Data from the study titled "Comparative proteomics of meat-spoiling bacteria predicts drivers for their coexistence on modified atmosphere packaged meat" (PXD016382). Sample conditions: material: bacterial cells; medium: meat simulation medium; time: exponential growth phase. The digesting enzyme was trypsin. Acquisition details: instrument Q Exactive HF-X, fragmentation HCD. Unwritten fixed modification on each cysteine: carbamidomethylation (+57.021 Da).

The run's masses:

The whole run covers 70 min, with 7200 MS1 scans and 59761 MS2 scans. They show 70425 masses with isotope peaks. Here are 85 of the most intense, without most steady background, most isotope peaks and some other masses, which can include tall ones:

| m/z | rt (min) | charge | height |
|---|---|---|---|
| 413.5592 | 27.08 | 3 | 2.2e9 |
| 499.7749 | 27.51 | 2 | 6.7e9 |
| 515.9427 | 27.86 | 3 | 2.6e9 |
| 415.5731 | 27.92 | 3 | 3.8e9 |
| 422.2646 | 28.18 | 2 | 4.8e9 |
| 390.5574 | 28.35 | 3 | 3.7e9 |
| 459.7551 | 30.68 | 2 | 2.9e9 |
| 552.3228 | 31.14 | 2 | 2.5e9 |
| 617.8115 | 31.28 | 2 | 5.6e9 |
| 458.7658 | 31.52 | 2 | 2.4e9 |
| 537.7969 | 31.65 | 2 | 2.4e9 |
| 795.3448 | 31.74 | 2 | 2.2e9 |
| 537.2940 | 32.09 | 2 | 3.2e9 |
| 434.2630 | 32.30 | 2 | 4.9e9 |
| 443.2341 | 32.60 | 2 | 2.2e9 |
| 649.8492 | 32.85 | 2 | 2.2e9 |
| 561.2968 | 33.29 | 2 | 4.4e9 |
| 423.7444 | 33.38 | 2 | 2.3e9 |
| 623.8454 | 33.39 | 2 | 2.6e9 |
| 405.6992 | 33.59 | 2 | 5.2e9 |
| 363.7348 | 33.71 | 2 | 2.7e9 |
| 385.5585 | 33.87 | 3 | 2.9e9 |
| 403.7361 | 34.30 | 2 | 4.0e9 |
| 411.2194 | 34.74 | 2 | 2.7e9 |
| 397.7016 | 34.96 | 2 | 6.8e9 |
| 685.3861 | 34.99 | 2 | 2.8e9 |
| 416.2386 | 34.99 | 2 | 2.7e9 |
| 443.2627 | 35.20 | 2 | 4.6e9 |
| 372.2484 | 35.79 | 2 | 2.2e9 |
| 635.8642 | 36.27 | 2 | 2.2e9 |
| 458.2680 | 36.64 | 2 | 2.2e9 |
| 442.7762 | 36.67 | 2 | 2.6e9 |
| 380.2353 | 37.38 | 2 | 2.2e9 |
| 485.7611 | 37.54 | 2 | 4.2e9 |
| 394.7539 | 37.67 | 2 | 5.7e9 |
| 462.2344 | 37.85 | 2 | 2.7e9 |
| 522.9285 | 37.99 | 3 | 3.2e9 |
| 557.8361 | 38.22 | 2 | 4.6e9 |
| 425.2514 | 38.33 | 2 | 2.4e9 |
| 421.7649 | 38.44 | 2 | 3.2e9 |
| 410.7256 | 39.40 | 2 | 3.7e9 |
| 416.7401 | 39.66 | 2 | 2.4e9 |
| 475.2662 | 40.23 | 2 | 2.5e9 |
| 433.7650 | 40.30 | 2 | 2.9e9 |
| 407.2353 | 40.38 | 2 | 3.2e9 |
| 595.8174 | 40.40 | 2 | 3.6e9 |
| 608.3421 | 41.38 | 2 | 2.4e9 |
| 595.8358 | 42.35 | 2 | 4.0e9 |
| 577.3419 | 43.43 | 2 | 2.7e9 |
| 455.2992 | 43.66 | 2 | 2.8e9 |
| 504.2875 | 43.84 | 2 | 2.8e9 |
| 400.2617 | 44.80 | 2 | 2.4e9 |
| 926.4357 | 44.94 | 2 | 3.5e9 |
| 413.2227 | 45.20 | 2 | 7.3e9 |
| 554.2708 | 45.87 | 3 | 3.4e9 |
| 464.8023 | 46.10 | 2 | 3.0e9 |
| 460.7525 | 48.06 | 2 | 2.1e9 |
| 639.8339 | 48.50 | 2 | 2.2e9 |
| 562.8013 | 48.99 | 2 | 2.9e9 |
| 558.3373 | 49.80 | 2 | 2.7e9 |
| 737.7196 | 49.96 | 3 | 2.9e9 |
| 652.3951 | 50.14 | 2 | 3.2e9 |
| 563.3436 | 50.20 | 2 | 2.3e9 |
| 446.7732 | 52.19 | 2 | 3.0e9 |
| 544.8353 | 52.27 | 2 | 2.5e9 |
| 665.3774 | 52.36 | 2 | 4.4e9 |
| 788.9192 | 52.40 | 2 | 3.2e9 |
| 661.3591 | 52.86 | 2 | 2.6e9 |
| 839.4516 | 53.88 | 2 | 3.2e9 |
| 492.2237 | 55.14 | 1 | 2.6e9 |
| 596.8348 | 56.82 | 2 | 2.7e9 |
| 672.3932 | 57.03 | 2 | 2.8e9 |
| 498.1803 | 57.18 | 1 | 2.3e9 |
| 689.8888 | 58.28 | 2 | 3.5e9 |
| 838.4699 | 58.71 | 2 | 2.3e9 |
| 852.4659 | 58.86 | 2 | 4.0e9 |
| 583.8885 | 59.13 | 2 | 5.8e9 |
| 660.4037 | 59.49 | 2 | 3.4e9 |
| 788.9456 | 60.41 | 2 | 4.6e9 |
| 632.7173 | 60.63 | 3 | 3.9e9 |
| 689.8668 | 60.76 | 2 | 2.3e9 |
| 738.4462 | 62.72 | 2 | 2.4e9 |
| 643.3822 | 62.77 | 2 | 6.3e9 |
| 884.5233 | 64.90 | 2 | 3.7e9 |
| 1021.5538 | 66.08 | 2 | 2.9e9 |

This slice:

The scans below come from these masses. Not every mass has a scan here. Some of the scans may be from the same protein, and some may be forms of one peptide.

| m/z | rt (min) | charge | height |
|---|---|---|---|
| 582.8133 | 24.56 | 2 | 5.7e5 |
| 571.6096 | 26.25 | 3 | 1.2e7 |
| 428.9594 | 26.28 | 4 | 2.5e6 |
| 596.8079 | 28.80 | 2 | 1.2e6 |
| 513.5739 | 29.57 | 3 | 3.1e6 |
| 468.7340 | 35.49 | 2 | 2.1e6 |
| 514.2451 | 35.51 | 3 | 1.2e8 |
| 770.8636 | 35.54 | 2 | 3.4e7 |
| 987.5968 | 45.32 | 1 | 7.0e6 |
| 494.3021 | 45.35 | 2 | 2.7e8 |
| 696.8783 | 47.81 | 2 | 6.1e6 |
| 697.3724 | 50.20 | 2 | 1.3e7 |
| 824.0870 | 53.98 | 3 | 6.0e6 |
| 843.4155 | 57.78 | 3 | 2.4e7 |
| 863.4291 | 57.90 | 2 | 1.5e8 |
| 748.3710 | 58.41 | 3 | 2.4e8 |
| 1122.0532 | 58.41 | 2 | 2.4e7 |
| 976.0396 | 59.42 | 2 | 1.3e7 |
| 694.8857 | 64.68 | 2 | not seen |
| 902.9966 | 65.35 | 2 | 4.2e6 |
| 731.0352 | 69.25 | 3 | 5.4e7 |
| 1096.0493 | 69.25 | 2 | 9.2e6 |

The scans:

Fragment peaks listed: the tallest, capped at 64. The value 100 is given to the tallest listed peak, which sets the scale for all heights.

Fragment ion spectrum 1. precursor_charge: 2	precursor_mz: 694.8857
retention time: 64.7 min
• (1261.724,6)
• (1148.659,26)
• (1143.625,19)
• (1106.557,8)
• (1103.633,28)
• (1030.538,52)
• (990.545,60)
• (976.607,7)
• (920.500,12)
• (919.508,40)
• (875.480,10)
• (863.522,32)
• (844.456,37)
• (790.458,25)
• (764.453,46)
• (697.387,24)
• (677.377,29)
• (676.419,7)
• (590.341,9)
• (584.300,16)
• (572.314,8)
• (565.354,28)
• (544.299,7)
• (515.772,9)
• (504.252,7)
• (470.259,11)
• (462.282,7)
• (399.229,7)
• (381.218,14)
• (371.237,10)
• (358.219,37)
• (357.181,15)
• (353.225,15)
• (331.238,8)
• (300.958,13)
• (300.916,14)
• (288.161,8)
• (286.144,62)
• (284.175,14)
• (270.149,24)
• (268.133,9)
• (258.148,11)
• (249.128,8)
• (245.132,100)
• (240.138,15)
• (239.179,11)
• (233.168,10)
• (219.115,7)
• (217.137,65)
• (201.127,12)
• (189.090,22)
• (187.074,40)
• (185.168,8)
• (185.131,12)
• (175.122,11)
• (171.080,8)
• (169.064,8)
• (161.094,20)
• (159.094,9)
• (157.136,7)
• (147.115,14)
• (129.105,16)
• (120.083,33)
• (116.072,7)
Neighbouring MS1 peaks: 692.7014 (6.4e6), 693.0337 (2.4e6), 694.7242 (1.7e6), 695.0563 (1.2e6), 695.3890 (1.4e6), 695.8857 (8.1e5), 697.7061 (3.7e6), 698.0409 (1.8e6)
Likeliest peptide: EGVIAELSQMLAK, probability 99%
From: PTS system, fructose-specific enzyme IIA component (BTBSAS_50061, A0A2X0QMM6)
Fragment matches: y1-H2O at 129.105 | y1 at 147.115 | b2-H2O at 169.064 | b2 at 187.074 | y2-NH3 at 201.127 | a3 at 258.148 | b3-H2O at 268.133 | b3 at 286.144 | y3 at 331.238 | a4 at 371.237 | b4-H2O at 381.218 | b4 at 399.229 | y4 at 462.282 | y5 at 590.341 | y6 at 677.377 | y7 at 790.458 | y8 at 919.508 | y9 at 990.545 | y10 at 1103.633

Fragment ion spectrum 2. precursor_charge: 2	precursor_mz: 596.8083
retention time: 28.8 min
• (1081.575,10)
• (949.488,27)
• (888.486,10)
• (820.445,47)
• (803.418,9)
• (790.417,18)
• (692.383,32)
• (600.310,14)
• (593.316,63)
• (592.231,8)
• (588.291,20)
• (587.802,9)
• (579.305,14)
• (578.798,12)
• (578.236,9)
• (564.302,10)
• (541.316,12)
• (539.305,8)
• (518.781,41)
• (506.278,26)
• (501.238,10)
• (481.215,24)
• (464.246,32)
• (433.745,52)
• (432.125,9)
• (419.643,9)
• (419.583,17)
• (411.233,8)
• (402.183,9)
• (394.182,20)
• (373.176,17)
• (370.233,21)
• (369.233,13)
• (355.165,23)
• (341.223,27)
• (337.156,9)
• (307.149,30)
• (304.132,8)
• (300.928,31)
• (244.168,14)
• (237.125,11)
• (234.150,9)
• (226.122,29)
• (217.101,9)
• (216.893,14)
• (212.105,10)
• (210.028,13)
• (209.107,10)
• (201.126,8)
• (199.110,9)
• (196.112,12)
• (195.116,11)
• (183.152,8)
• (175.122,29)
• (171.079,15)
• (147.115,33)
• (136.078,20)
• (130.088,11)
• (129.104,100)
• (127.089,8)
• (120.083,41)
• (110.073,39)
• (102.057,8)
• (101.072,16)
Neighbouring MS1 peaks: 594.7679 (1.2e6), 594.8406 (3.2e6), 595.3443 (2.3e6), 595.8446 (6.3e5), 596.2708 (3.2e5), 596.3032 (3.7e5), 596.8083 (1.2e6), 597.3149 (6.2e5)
Likeliest peptide: (fo)-SKEQVSPAYR, probability 65% or S(fo)KEQVSPAYR, probability 20%
These differ only in where the modification sits.
From: Formate acetyltransferase (pflB, A0A2X0QM41)
Fragment matches for the leading candidate: immonium Q at 101.072 | immonium E at 102.057 | immonium Y at 136.078 | y1 at 175.122 | b2-H2O at 226.122 | b3-H2O at 355.165 | b3 at 373.176 | b4 at 501.238 | y4 at 506.278 | prec-H2O^2+ at 587.802 | prec-NH3^2+ at 588.291 | y5 at 593.316 | b5 at 600.310 | y6 at 692.383 | y7-NH3 at 803.418 | y7 at 820.445 | y8 at 949.488

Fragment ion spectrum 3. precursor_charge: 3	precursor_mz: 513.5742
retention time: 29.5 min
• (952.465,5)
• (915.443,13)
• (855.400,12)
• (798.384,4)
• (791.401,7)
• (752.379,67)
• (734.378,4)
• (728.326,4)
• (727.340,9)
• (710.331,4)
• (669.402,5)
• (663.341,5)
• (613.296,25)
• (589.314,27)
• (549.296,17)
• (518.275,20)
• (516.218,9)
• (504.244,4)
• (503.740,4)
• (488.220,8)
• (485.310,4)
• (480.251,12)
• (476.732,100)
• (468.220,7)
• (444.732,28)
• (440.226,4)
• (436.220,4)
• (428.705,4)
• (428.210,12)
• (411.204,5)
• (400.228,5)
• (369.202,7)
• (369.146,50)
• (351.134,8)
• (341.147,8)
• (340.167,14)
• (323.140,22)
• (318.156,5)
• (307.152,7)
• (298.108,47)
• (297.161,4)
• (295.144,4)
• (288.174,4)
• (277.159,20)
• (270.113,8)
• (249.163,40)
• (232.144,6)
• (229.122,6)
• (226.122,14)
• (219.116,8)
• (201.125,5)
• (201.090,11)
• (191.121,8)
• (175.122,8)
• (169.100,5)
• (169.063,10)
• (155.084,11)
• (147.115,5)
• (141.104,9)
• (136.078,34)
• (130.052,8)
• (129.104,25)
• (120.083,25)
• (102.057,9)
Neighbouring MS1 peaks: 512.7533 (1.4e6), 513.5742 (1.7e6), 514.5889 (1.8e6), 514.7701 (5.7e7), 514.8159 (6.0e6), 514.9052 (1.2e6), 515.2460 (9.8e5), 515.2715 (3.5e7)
Likeliest peptide: EGE(-h2o)AFAPGANPM(ox)HGR, probability 50% or E(-h2o)GEAFAPGANPM(ox)HGR, probability 35%
These differ only in where the modification sits.
From: Formate acetyltransferase (pflB, A0A2X0QM41)
Fragment matches for the leading candidate: a1 at 102.057 | immonium F at 120.083 | b2-H2O at 169.063 | y1 at 175.122 | int(APG) at 226.122 | y2 at 232.144 | a3 at 270.113 | int(APGA) at 297.161 | b3 at 298.108 | y5^2+ at 307.152 | int(PGAN) at 340.167 | b4-H2O at 351.134 | b4 at 369.146 | y3 at 369.202 | y9-CH4SO^2+ at 444.732 | y9-NH3^2+ at 468.220 | y9^2+ at 476.732 | a5 at 488.220 | y10-NH3^2+ at 503.740 | y10-NH3^2+ 13C at 504.244 | b5 at 516.218 | y5-CH4SO at 549.296 | y5 at 613.296 | y6-CH4SO at 663.341 | y6 at 727.340 | y7-CH4SO at 734.378 | y8-CH4SO at 791.401 | y7 at 798.384 | y8 at 855.400

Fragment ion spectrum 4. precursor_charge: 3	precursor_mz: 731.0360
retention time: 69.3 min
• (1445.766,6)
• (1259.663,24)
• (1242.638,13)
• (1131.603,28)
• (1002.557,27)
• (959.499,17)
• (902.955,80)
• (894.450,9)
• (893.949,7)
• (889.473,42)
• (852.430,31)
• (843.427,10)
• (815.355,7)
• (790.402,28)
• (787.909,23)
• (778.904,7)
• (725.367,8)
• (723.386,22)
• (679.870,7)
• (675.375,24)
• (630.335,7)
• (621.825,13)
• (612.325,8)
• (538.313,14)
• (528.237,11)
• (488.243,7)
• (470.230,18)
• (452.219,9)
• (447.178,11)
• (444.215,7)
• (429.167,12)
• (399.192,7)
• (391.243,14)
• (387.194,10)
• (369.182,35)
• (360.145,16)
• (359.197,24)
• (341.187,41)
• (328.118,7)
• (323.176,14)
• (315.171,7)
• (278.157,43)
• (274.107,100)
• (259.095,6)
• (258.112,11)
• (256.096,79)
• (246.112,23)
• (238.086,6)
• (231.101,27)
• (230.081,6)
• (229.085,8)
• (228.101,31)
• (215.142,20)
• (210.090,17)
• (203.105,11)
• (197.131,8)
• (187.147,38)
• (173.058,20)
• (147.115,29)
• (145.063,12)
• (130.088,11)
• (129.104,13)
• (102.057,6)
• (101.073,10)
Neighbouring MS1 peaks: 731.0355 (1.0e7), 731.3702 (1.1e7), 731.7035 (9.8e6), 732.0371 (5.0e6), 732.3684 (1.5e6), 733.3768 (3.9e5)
Likeliest peptide: N(deam)GTLTEESVQEIVDHFIMK, probability 98%
From: Formate acetyltransferase (pflB, A0A2X0QM41)
Fragment matches: immonium Q at 101.073 | immonium E at 102.057 | y1-H2O at 129.104 | y1-NH3 at 130.088 | a2 at 145.063 | y1 at 147.115 | b2 at 173.058 | int(TL-CO) at 187.147 | int(TL-H2O) at 197.131 | int(TE-CO) at 203.105 | int(TL) at 215.142 | int(TE) at 231.101 | a3 at 246.112 | b3-H2O at 256.096 | int(QE) at 258.112 | int(EE) at 259.095 | b3 at 274.107 | y2 at 278.157 | int(SVQ) at 315.171 | a4 at 359.197 | int(TEE) at 360.145 | b4-H2O at 369.182 | b4 at 387.194 | y3 at 391.243 | int(ESVQ) at 444.215 | int(TEES) at 447.178 | b5-H2O at 470.230 | b5 at 488.243 | y4 at 538.313 | y10-NH3^2+ at 621.825 | y10^2+ at 630.335 | y5 at 675.375 | y11^2+ at 679.870 | y12^2+ at 723.386 | y13-H2O^2+ at 778.904 | y13^2+ at 787.909 | y6 at 790.402 | b8-H2O at 815.355 | y14-H2O^2+ at 843.427 | y14^2+ at 852.430 | y7 at 889.473 | y15-H2O^2+ at 893.949 | y15-NH3^2+ at 894.450 | y15^2+ at 902.955 | y16^2+ at 959.499 | y8 at 1002.557 | y9 at 1131.603 | y10-NH3 at 1242.638 | y10 at 1259.663 | y12 at 1445.766

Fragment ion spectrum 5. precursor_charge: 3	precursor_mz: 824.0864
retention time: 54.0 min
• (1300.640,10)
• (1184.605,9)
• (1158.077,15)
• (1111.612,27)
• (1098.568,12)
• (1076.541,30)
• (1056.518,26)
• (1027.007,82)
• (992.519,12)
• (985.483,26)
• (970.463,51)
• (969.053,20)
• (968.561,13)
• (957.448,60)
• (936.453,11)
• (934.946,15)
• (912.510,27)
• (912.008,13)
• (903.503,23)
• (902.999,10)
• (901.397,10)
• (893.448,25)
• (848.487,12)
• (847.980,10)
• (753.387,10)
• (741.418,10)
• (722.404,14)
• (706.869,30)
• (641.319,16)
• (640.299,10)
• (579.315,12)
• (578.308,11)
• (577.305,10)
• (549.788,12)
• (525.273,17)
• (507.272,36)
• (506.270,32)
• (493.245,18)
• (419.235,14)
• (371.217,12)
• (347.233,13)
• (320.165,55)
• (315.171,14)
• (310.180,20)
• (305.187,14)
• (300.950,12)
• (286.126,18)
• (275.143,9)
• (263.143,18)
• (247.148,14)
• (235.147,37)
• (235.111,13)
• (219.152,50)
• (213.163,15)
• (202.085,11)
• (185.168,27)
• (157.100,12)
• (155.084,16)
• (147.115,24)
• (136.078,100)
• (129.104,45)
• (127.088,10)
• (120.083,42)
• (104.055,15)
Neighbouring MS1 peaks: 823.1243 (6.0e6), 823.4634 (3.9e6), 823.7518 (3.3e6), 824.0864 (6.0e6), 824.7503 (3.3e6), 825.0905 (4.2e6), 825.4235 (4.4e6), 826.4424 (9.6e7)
Likeliest peptide: ALGREENSQISNLVGM(ox)LDGYSAK selected as M+2, probability 75% or ALGREENSQISN(deam)LVGM(ox)LDGYSAK selected as M+1, probability 10%
The extra dalton could be deamidation or an isotope peak.
From: Formate acetyltransferase (pflB, A0A2X0QM41)
Fragment matches for the leading candidate: immonium M at 104.055 | y1-H2O at 129.104 | immonium Y at 136.078 | y1 at 147.115 | y5^2+ at 263.143 | y3 at 305.187 | int(ISN) at 315.171 | b6-NH3^2+ at 320.165 | b9^2+ at 493.245 | y5 at 525.273 | b10^2+ at 549.788 | y6 at 640.299 | b12-H2O^2+ at 641.319 | b13^2+ at 706.869 | y7 at 753.387 | y9-CH4SO at 893.448 | y9 at 957.448 | b9 at 985.483 | y10-CH4SO at 992.519 | y10 at 1056.518 | b10 at 1098.568

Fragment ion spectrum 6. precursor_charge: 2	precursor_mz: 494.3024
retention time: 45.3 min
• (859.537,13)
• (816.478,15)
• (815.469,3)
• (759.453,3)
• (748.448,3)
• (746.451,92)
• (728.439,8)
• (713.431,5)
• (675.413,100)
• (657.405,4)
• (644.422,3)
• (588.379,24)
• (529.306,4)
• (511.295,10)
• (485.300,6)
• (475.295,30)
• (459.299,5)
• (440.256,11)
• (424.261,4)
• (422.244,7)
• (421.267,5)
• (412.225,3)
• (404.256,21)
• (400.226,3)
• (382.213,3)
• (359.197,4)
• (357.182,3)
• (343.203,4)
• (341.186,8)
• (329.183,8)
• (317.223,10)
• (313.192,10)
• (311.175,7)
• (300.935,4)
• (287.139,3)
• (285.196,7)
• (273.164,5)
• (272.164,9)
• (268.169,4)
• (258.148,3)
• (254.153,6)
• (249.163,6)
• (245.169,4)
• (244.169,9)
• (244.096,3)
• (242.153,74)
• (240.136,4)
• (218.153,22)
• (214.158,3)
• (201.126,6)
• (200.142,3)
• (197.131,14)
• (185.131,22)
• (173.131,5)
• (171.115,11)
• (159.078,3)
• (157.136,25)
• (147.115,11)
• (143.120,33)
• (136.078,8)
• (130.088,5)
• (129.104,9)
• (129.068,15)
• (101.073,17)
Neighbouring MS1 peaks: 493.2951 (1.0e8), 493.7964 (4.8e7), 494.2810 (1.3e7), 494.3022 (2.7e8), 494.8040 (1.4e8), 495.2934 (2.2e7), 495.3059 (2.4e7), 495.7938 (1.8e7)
Likeliest peptide: GALASLASVAK, probability 99%
From: Formate acetyltransferase (pflB, A0A2X0QM41)
Fragment matches: a2 at 101.073 | b2 at 129.068 | y1-H2O at 129.104 | y1-NH3 at 130.088 | int(VA-CO) at 143.120 | y1 at 147.115 | int(AL-CO) at 157.136 | int(AS) at 159.078 | int(VA) at 171.115 | int(AL) at 185.131 | y2-H2O at 200.142 | y2-NH3 at 201.126 | a3 at 214.158 | y2 at 218.153 | int(ASV-H2O) at 240.136 | b3 at 242.153 | int(LAS-H2O) at 254.153 | int(ASV) at 258.148 | int(LAS) at 272.164 | a4 at 285.196 | b4 at 313.192 | y3 at 317.223 | int(ALAS) at 343.203 | int(SLAS) at 359.197 | b5-H2O at 382.213 | b5 at 400.226 | y4 at 404.256 | y9-H2O^2+ at 421.267 | y5 at 475.295 | prec-H2O^2+ at 485.300 | y6 at 588.379 | y7-H2O at 657.405 | y7 at 675.413 | y8-H2O at 728.439 | y8 at 746.451 | y9 at 859.537

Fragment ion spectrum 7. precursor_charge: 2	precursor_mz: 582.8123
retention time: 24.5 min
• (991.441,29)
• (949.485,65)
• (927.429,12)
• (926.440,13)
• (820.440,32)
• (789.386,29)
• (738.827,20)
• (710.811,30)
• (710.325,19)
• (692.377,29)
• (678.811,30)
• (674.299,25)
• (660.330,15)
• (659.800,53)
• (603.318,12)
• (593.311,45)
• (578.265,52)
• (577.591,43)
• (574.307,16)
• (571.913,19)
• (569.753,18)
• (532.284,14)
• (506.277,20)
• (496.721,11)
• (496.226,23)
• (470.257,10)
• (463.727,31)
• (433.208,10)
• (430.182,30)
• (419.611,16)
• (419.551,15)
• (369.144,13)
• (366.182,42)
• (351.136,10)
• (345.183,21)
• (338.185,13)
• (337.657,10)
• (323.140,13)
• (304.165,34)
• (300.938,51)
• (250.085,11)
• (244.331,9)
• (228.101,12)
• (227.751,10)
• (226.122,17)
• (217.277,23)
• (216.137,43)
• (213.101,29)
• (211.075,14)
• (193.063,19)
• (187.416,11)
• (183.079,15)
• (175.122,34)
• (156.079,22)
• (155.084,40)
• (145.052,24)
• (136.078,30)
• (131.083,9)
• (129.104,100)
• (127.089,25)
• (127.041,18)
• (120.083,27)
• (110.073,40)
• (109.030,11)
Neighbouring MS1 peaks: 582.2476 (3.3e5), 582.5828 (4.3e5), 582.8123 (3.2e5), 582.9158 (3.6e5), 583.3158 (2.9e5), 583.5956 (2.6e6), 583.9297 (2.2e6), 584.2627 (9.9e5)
Likeliest peptide: SKEQVSPAYR, probability 99%
From: Formate acetyltransferase (pflB, A0A2X0QM41)
Fragment matches: immonium Y at 136.078 | y1 at 175.122 | b2 at 216.137 | y2 at 338.185 | b3 at 345.183 | y4 at 506.277 | y5 at 593.311 | y6 at 692.377 | y7 at 820.440 | y8 at 949.485

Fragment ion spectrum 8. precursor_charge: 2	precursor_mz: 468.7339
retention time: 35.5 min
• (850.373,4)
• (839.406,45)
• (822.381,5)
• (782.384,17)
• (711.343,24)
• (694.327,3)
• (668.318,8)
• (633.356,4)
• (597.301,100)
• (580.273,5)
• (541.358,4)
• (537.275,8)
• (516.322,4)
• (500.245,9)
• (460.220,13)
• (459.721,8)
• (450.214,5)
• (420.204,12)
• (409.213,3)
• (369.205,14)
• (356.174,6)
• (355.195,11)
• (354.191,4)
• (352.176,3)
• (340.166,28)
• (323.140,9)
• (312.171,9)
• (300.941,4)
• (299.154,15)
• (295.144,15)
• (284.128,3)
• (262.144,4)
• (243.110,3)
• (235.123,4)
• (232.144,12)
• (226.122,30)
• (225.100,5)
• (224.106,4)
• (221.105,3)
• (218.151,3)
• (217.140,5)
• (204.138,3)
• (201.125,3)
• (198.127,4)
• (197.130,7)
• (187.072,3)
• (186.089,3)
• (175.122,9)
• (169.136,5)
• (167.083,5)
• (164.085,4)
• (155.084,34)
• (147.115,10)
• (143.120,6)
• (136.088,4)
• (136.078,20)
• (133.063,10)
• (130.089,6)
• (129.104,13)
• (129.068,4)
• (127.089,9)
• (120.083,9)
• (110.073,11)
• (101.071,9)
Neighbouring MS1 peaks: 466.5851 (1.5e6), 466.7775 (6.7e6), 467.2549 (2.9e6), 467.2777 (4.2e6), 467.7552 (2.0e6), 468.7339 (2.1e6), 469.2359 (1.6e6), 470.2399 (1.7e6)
Likeliest peptide: PGANPMHGR, probability 99%
From: Formate acetyltransferase (pflB, A0A2X0QM41)
Fragment matches: int(GA-CO) at 101.071 | immonium H at 110.073 | a2 at 127.089 | int(GA) at 129.068 | b2 at 155.084 | y1 at 175.122 | int(AN) at 186.089 | a3 at 198.127 | b3 at 226.122 | y2 at 232.144 | int(GAN) at 243.110 | y5^2+ at 299.154 | a4 at 312.171 | b4-NH3 at 323.140 | b4 at 340.166 | y3-NH3 at 352.176 | y6^2+ at 356.174 | y3 at 369.205 | y8^2+ at 420.204 | prec-NH3^2+ at 460.220 | y4 at 500.245 | y5-NH3 at 580.273 | y5 at 597.301 | y6 at 711.343 | y7 at 782.384 | y8-NH3 at 822.381 | y8 at 839.406

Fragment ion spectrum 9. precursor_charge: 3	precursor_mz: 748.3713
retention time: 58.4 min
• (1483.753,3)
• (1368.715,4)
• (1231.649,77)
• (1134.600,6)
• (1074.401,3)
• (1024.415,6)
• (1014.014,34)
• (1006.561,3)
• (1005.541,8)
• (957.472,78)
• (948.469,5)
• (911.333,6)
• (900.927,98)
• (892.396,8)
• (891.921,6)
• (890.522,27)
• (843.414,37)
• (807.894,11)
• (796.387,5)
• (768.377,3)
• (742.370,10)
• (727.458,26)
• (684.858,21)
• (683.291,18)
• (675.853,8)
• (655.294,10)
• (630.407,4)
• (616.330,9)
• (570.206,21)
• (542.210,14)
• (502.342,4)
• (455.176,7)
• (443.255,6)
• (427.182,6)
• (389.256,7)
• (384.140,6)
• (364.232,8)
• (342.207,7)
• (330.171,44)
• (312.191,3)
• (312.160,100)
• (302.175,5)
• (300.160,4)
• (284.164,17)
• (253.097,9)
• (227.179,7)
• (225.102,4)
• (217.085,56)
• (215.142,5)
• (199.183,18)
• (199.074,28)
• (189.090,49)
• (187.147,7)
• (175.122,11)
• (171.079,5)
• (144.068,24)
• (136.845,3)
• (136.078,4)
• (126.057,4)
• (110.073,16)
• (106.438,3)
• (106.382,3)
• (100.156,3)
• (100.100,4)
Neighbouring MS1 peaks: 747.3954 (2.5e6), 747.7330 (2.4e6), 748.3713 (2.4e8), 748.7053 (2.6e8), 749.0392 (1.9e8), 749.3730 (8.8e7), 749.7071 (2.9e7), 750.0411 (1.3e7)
Likeliest peptide: DTLLDAMDHPEDYPQLTIR, probability 99%
From: Formate acetyltransferase (pflB, A0A2X0QM41)
Fragment matches: immonium H at 110.073 | immonium Y at 136.078 | y1 at 175.122 | int(TL-CO) at 187.147 | a2 at 189.090 | b2-H2O at 199.074 | int(LL-CO) at 199.183 | int(TL) at 215.142 | b2 at 217.085 | int(DH-CO) at 225.102 | int(LL) at 227.179 | int(DH) at 253.097 | int(LDA) at 300.160 | a3 at 302.175 | b3-H2O at 312.160 | b3 at 330.171 | int(LLD) at 342.207 | y6^2+ at 364.232 | int(MDH) at 384.140 | y3 at 389.256 | b4 at 443.255 | int(AMDH) at 455.176 | y4 at 502.342 | y10^2+ at 616.330 | y5 at 630.407 | y11-H2O^2+ at 675.853 | y11^2+ at 684.858 | y6 at 727.458 | y12^2+ at 742.370 | y13^2+ at 807.894 | y14^2+ at 843.414 | y7 at 890.522 | y15-H2O^2+ at 891.921 | y15^2+ at 900.927 | y16-H2O^2+ at 948.469 | y16^2+ at 957.472 | y17^2+ at 1014.014 | y9 at 1134.600 | y10 at 1231.649 | y11 at 1368.715

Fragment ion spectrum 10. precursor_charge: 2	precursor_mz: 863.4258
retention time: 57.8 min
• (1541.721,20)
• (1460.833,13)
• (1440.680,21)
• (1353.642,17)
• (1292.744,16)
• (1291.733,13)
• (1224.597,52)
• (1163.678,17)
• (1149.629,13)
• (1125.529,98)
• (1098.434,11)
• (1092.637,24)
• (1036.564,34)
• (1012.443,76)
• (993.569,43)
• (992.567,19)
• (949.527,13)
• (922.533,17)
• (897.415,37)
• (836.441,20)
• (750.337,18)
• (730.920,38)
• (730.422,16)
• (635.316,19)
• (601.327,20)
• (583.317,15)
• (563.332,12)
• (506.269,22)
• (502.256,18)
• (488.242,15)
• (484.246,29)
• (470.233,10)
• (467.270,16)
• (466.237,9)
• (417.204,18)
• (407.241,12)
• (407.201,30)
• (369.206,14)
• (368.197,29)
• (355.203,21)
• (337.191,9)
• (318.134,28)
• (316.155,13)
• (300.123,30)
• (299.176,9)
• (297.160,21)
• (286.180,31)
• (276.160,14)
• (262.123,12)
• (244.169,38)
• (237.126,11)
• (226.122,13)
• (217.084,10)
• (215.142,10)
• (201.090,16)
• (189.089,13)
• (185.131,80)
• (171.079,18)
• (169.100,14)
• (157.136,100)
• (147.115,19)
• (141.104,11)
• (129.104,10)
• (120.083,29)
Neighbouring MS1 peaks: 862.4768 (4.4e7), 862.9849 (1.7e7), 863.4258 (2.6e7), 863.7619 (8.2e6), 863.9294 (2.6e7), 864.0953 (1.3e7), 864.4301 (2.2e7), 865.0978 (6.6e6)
Likeliest peptide: AITSEVLDFDEVMEK, probability 99%
From: Formate acetyltransferase (pflB, A0A2X0QM41)
Fragment matches: immonium F at 120.083 | y1-H2O at 129.104 | y1 at 147.115 | a2 at 157.136 | int(TS-H2O) at 171.079 | b2 at 185.131 | int(TS) at 189.089 | int(IT) at 215.142 | int(SE) at 217.084 | y2 at 276.160 | b3 at 286.180 | int(TSE-H2O) at 300.123 | int(SEV) at 316.155 | int(TSE) at 318.134 | b4-H2O at 355.203 | y3 at 407.201 | int(TSEV) at 417.204 | b5-H2O at 484.246 | b5 at 502.256 | y4 at 506.269 | b6-H2O at 583.317 | b6 at 601.327 | y5 at 635.316 | y6 at 750.337 | y7 at 897.415 | y8 at 1012.443 | y9 at 1125.529 | y10 at 1224.597 | y11 at 1353.642 | y12 at 1440.680 | y13 at 1541.721

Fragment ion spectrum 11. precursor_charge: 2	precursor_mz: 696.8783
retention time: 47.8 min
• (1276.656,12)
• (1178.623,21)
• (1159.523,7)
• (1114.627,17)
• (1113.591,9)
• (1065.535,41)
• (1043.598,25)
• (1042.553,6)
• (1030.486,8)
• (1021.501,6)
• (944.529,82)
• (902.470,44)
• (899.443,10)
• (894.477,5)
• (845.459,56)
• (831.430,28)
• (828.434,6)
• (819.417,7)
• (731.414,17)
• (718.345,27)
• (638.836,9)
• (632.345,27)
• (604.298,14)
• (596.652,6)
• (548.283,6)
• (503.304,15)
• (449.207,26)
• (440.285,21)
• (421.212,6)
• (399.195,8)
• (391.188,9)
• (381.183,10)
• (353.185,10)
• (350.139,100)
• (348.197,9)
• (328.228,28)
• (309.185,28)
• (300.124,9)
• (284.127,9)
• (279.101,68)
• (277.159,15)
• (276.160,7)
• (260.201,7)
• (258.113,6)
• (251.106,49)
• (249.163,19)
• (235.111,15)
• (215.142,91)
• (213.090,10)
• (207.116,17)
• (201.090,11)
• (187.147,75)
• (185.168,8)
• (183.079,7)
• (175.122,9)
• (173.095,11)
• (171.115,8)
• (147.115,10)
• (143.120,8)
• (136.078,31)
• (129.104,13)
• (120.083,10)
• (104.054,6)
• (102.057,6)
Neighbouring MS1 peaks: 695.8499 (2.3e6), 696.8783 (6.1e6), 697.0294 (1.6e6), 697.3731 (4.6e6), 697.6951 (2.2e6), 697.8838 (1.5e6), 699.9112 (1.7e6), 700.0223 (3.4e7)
Likeliest peptide: TLLYAINGGVDEK, probability 90%
From: Formate acetyltransferase (pflB, A0A2X0QM41)
Fragment matches: immonium E at 102.057 | y1-H2O at 129.104 | immonium Y at 136.078 | y1 at 147.115 | a2 at 187.147 | b2 at 215.142 | y2 at 276.160 | b3 at 328.228 | int(LYA) at 348.197 | y3 at 391.188 | y6 at 604.298 | y7 at 718.345 | y8 at 831.430 | y9 at 902.470 | y10 at 1065.535 | y11 at 1178.623
Likely also present: DYAVVNVETLNR (2+), giving y1 at 175.122 | b2 at 279.101 | b3 at 350.139 | b4 at 449.207 | y4 at 503.304 | b5 at 548.283 | y5 at 632.345 | y6 at 731.414 | y7 at 845.459 | y8 at 944.529 | y9 at 1043.598

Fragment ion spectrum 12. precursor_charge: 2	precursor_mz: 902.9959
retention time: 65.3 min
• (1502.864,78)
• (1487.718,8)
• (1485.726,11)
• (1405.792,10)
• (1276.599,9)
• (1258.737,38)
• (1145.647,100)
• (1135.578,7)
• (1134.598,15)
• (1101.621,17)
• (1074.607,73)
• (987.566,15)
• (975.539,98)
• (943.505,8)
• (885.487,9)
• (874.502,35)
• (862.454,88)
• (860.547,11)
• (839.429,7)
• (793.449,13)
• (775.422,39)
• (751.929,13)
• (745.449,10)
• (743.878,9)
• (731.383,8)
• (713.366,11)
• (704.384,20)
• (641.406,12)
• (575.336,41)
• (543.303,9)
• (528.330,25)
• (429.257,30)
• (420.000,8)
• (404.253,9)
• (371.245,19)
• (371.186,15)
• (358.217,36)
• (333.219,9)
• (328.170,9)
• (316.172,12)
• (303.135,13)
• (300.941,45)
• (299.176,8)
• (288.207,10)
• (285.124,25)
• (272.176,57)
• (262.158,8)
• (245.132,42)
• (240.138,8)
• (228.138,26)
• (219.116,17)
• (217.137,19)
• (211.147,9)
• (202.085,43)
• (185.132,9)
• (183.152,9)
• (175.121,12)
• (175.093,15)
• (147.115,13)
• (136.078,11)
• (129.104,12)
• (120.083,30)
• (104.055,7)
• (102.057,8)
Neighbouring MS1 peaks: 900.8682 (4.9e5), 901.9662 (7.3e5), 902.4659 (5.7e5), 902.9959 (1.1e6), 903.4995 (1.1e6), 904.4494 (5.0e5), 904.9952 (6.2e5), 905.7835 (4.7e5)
Likeliest peptide: NSTPFLAVLSAEGFVPR, probability 99%
From: Phosphotransferase (BTBSAS_100028, A0A1D2KV45)
Fragment matches: immonium E at 102.057 | immonium F at 120.083 | y1 at 175.121 | int(LA) at 185.132 | b2 at 202.085 | int(PF-CO) at 217.137 | int(PF) at 245.132 | y2 at 272.176 | b3-H2O at 285.124 | b3 at 303.135 | int(PFL) at 358.217 | y3 at 371.245 | int(PFLA) at 429.257 | y5 at 575.336 | y6 at 704.384 | b7-H2O at 713.366 | b7 at 731.383 | y14^2+ at 751.929 | y7 at 775.422 | y15-H2O^2+ at 793.449 | y8 at 862.454 | y9 at 975.539 | y10 at 1074.607 | y11 at 1145.647 | y12 at 1258.737 | y14 at 1502.864

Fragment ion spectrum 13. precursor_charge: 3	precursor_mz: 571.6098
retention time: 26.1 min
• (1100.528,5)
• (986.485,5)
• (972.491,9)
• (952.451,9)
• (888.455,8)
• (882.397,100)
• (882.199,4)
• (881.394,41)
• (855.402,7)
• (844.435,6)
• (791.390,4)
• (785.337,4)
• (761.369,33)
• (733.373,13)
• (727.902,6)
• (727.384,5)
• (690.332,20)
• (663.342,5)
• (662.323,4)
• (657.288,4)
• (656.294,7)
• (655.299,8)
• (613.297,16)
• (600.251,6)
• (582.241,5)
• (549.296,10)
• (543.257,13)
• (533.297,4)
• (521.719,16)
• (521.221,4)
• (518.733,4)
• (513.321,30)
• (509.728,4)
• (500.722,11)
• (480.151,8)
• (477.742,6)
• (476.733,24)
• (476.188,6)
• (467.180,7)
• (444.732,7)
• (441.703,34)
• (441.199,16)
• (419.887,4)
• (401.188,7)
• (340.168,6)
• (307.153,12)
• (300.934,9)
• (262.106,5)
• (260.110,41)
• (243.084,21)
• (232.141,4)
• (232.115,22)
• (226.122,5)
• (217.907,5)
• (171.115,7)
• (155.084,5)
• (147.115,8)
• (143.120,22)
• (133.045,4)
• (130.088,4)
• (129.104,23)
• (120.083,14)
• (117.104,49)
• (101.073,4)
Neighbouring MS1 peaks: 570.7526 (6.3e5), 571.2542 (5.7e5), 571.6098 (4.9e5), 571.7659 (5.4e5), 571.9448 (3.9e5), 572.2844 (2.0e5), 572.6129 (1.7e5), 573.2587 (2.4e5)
Likeliest peptide: REGEAFAPGANPM(ox)HGR, probability 90%
From: Formate acetyltransferase (pflB, A0A2X0QM41)
Fragment matches: immonium F at 120.083 | y2 at 232.141 | y5^2+ at 307.153 | y9-CH4SO^2+ at 444.732 | y9^2+ at 476.733 | b5 at 543.257 | y5-CH4SO at 549.296 | y5 at 613.297 | y6-CH4SO at 663.342 | b6 at 690.332 | a7 at 733.373 | b7 at 761.369 | y8 at 855.402 | y9-CH4SO at 888.455 | y9 at 952.451 | b10 at 986.485 | b11 at 1100.528

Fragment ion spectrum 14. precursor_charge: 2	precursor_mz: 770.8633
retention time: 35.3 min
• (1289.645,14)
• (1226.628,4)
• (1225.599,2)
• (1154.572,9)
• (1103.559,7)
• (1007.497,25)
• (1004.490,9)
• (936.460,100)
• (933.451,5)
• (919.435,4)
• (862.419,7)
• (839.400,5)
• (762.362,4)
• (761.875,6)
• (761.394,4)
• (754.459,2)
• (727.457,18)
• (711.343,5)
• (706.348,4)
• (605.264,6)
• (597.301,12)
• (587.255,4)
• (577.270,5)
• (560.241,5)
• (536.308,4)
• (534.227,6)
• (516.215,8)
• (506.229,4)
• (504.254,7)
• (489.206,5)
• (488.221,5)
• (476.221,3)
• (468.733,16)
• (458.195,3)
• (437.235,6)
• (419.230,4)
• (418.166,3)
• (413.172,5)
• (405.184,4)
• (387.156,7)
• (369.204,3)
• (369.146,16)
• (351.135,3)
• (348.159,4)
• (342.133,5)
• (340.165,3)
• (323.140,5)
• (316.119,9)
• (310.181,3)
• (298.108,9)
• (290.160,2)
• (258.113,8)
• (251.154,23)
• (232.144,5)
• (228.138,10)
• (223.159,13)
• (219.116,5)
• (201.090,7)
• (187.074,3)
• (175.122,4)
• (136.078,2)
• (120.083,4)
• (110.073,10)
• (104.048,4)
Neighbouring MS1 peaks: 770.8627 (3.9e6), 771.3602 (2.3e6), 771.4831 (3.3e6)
Relative to scan 8, the neutral mass is about 604.26 Da heavier. Shared peaks include scan 8's y1, y2, y3, y5, y6 and y8.
Likeliest peptide: EGEAFAPGANPMHGR, probability 99%
From: Formate acetyltransferase (pflB, A0A2X0QM41)
Fragment matches: immonium H at 110.073 | immonium F at 120.083 | y1 at 175.122 | b2 at 187.074 | int(EA) at 201.090 | int(AF) at 219.116 | y2 at 232.144 | int(GEA) at 258.113 | b3-H2O at 298.108 | b3 at 316.119 | int(PGAN) at 340.165 | int(EAF) at 348.159 | b4-H2O at 369.146 | y3 at 369.204 | b4 at 387.156 | int(GEAF) at 405.184 | y9^2+ at 468.733 | y10^2+ at 504.254 | a5 at 506.229 | b5-H2O at 516.215 | b5 at 534.227 | a6 at 577.270 | b6-H2O at 587.255 | y5 at 597.301 | b6 at 605.264 | y6 at 711.343 | y8 at 839.400 | y9-NH3 at 919.435 | y9 at 936.460 | y10 at 1007.497 | y11 at 1154.572 | y12 at 1225.599

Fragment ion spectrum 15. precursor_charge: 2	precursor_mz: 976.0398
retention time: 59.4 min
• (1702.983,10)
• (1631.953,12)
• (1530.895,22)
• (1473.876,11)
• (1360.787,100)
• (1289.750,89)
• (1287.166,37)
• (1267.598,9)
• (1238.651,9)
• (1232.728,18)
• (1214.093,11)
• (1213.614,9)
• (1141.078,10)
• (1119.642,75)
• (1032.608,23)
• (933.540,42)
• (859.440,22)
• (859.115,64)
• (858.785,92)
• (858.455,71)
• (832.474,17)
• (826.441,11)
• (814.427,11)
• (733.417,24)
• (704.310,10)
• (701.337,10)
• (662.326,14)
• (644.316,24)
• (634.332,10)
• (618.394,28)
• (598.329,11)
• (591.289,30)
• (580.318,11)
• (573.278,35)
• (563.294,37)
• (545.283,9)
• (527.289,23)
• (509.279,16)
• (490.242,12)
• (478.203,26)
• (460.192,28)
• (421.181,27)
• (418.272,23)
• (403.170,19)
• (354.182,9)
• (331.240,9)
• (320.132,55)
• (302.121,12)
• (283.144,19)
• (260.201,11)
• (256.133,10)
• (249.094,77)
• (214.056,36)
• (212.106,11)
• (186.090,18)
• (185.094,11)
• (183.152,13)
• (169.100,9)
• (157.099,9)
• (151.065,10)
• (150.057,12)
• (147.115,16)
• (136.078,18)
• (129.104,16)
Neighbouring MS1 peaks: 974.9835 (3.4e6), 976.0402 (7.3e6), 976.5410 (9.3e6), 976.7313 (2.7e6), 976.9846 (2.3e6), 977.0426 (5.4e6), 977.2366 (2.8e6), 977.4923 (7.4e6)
Likeliest peptide: TM(ox)ATGIAGLSVTVDSLSAIK, probability 99%
From: Formate acetyltransferase (pflB, A0A2X0QM41)
Fragment matches: y1-H2O at 129.104 | y1 at 147.115 | b2-CH4SO at 185.094 | b2 at 249.094 | b3-CH4SO at 256.133 | y2 at 260.201 | b3-H2O at 302.121 | b3 at 320.132 | y3 at 331.240 | b4-H2O at 403.170 | y4 at 418.272 | b4 at 421.181 | b5-H2O at 460.192 | b5 at 478.203 | b6-CH4SO at 527.289 | a6 at 563.294 | b6-H2O at 573.278 | b6 at 591.289 | b7-CH4SO at 598.329 | y6 at 618.394 | a7 at 634.332 | b7-H2O at 644.316 | b7 at 662.326 | b8-H2O at 701.337 | y7 at 733.417 | b9-H2O at 814.427 | y9 at 933.540 | y10 at 1032.608 | y11 at 1119.642 | y12 at 1232.728 | y13 at 1289.750 | y14 at 1360.787 | y15 at 1473.876 | y16 at 1530.895 | y17 at 1631.953 | y18 at 1702.983

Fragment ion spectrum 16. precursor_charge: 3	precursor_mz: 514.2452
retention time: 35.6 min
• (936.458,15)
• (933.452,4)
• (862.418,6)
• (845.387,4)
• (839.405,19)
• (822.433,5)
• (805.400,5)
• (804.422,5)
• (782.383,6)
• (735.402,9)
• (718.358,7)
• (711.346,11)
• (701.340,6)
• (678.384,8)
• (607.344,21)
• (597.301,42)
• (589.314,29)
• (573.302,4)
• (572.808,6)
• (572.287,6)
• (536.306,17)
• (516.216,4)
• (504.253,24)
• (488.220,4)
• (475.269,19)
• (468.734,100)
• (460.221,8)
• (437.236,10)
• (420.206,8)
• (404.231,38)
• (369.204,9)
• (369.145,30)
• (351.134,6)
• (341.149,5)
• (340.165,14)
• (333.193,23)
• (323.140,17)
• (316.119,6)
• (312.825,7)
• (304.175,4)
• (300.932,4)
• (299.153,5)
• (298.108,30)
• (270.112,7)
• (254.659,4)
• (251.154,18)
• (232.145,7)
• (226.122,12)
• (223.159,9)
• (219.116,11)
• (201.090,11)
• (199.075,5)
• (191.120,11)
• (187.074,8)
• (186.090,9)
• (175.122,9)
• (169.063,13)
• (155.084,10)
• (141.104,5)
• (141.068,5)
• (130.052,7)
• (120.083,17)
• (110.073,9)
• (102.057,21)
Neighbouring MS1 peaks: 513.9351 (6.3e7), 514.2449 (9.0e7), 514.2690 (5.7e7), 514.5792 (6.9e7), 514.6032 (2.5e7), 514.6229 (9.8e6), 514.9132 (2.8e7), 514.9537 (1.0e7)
Same neutral mass as scan 14, in a different charge state and at about the same time. Shared peaks include that scan's y2, y3, y5, y6, y8, y9, y9^2+ and y10^2+.
Likeliest peptide: EGEAFAPGANPMHGR, probability 99%
From: Formate acetyltransferase (pflB, A0A2X0QM41)
Fragment matches: a1 at 102.057 | immonium H at 110.073 | immonium F at 120.083 | int(PG) at 155.084 | b2-H2O at 169.063 | y1 at 175.122 | int(AN) at 186.090 | b2 at 187.074 | int(AF-CO) at 191.120 | int(EA) at 201.090 | int(AF) at 219.116 | int(APG) at 226.122 | y2 at 232.145 | b3-H2O at 298.108 | y5^2+ at 299.153 | b3 at 316.119 | int(PGAN) at 340.165 | b4-H2O at 369.145 | y3 at 369.204 | y8^2+ at 420.206 | y9-NH3^2+ at 460.221 | y9^2+ at 468.734 | y10^2+ at 504.253 | b5-H2O at 516.216 | y5 at 597.301 | y6 at 711.346 | y7 at 782.383 | y8 at 839.405 | y9 at 936.458
Likely also present: HLWVAAGSENAAGTR (3+), giving b2 at 251.154 | y3 at 333.193 | y4 at 404.231 | b3 at 437.236 | y5 at 475.269 | b4 at 536.306 | y6 at 589.314 | b5 at 607.344 | b6 at 678.384 | y7 at 718.358 | b7 at 735.402 | b8 at 822.433 | y9 at 862.418 | y10 at 933.452

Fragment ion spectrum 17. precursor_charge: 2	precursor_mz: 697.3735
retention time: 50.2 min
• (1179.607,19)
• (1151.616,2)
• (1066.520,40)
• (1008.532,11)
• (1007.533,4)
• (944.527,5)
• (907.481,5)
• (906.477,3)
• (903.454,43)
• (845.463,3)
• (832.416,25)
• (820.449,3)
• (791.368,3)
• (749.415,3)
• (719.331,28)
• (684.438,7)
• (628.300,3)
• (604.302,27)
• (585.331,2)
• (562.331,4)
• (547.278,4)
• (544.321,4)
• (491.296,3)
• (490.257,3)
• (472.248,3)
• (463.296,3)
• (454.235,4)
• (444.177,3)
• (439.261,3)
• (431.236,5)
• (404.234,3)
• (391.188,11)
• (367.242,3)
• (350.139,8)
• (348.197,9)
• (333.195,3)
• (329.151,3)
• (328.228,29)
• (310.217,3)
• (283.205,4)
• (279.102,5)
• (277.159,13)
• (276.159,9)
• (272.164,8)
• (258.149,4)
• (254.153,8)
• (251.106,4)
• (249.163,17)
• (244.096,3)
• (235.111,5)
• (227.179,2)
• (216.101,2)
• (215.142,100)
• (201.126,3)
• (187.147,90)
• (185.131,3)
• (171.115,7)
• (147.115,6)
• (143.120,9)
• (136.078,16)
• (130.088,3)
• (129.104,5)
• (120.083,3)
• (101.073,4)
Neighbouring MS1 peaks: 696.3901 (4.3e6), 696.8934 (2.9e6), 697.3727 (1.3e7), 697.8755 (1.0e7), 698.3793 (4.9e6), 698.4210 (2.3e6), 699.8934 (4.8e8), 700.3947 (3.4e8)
Relative to scan 11, this peptide measures about 0.99 Da heavier. Shared peaks include that scan's b2, b3, y1, y2, y3 and y6. Shifted by that mass: scan 11's y7 to 719.331, y8 to 832.416, y9 to 903.454, y10 to 1066.520, y11 to 1179.607.
Likeliest peptide: TLLYAIN(deam)GGVDEK, probability 99%
From: Formate acetyltransferase (pflB, A0A2X0QM41)
Fragment matches: y1-H2O at 129.104 | y1-NH3 at 130.088 | immonium Y at 136.078 | y1 at 147.115 | int(AI) at 185.131 | a2 at 187.147 | b2 at 215.142 | int(LL) at 227.179 | int(YA) at 235.111 | int(LY-CO) at 249.163 | y2-H2O at 258.149 | y2 at 276.159 | int(LY) at 277.159 | b3-H2O at 310.217 | b3 at 328.228 | int(N(deam)GGV) at 329.151 | int(LYA) at 348.197 | y3 at 391.188 | a4 at 463.296 | y4-H2O at 472.248 | y4 at 490.257 | b4 at 491.296 | b5-H2O at 544.321 | y5 at 547.278 | b5 at 562.331 | y6 at 604.302 | y7 at 719.331 | y8 at 832.416 | y9 at 903.454 | y10 at 1066.520 | y11 at 1179.607

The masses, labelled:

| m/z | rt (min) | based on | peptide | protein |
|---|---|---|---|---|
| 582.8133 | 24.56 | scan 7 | SKEQVSPAYR | pflB |
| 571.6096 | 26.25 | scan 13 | REGEAFAPGANPM(ox)HGR | pflB |
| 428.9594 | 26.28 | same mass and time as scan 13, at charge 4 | REGEAFAPGANPM(ox)HGR | pflB |
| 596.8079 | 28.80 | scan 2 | (fo)-SKEQVSPAYR (site uncertain) | pflB |
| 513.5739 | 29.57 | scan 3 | EGE(-h2o)AFAPGANPM(ox)HGR (site uncertain) | pflB |
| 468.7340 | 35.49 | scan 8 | PGANPMHGR | pflB |
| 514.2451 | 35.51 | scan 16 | EGEAFAPGANPMHGR | pflB |
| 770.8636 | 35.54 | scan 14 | EGEAFAPGANPMHGR | pflB |
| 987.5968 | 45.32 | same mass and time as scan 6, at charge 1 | GALASLASVAK | pflB |
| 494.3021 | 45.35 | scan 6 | GALASLASVAK | pflB |
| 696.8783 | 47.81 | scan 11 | TLLYAINGGVDEK | pflB |
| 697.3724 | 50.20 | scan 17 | TLLYAIN(deam)GGVDEK | pflB |
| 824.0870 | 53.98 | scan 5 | ALGREENSQISNLVGM(ox)LDGYSAK selected as M+2 (uncertain) | pflB |
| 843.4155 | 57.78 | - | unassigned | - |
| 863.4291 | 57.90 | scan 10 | AITSEVLDFDEVMEK | pflB |
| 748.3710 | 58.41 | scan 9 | DTLLDAMDHPEDYPQLTIR | pflB |
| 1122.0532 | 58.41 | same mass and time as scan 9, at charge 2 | DTLLDAMDHPEDYPQLTIR | pflB |
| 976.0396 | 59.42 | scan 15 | TM(ox)ATGIAGLSVTVDSLSAIK | pflB |
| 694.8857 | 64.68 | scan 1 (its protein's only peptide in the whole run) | EGVIAELSQMLAK | PTS system, fructose-specific enzyme IIA component (A0A2X0QMM6) (rests on one peptide) |
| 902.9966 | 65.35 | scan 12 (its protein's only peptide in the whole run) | NSTPFLAVLSAEGFVPR | Phosphotransferase (A0A1D2KV45) (rests on one peptide) |
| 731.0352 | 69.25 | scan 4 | N(deam)GTLTEESVQEIVDHFIMK | pflB |
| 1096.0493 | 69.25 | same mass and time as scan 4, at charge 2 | N(deam)GTLTEESVQEIVDHFIMK | pflB |

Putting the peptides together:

- Scans 2, 3, 4, 5, 6, 7, 8, 9, 10, 11, 13, 14, 15, 16 and 17: 11 peptides of Formate acetyltransferase (pflB, A0A2X0QM41). These scans cover residues 295-313, 442-479, 522-541, 625-640, 644-654, 674-696 and 709-727 of its 755 residues.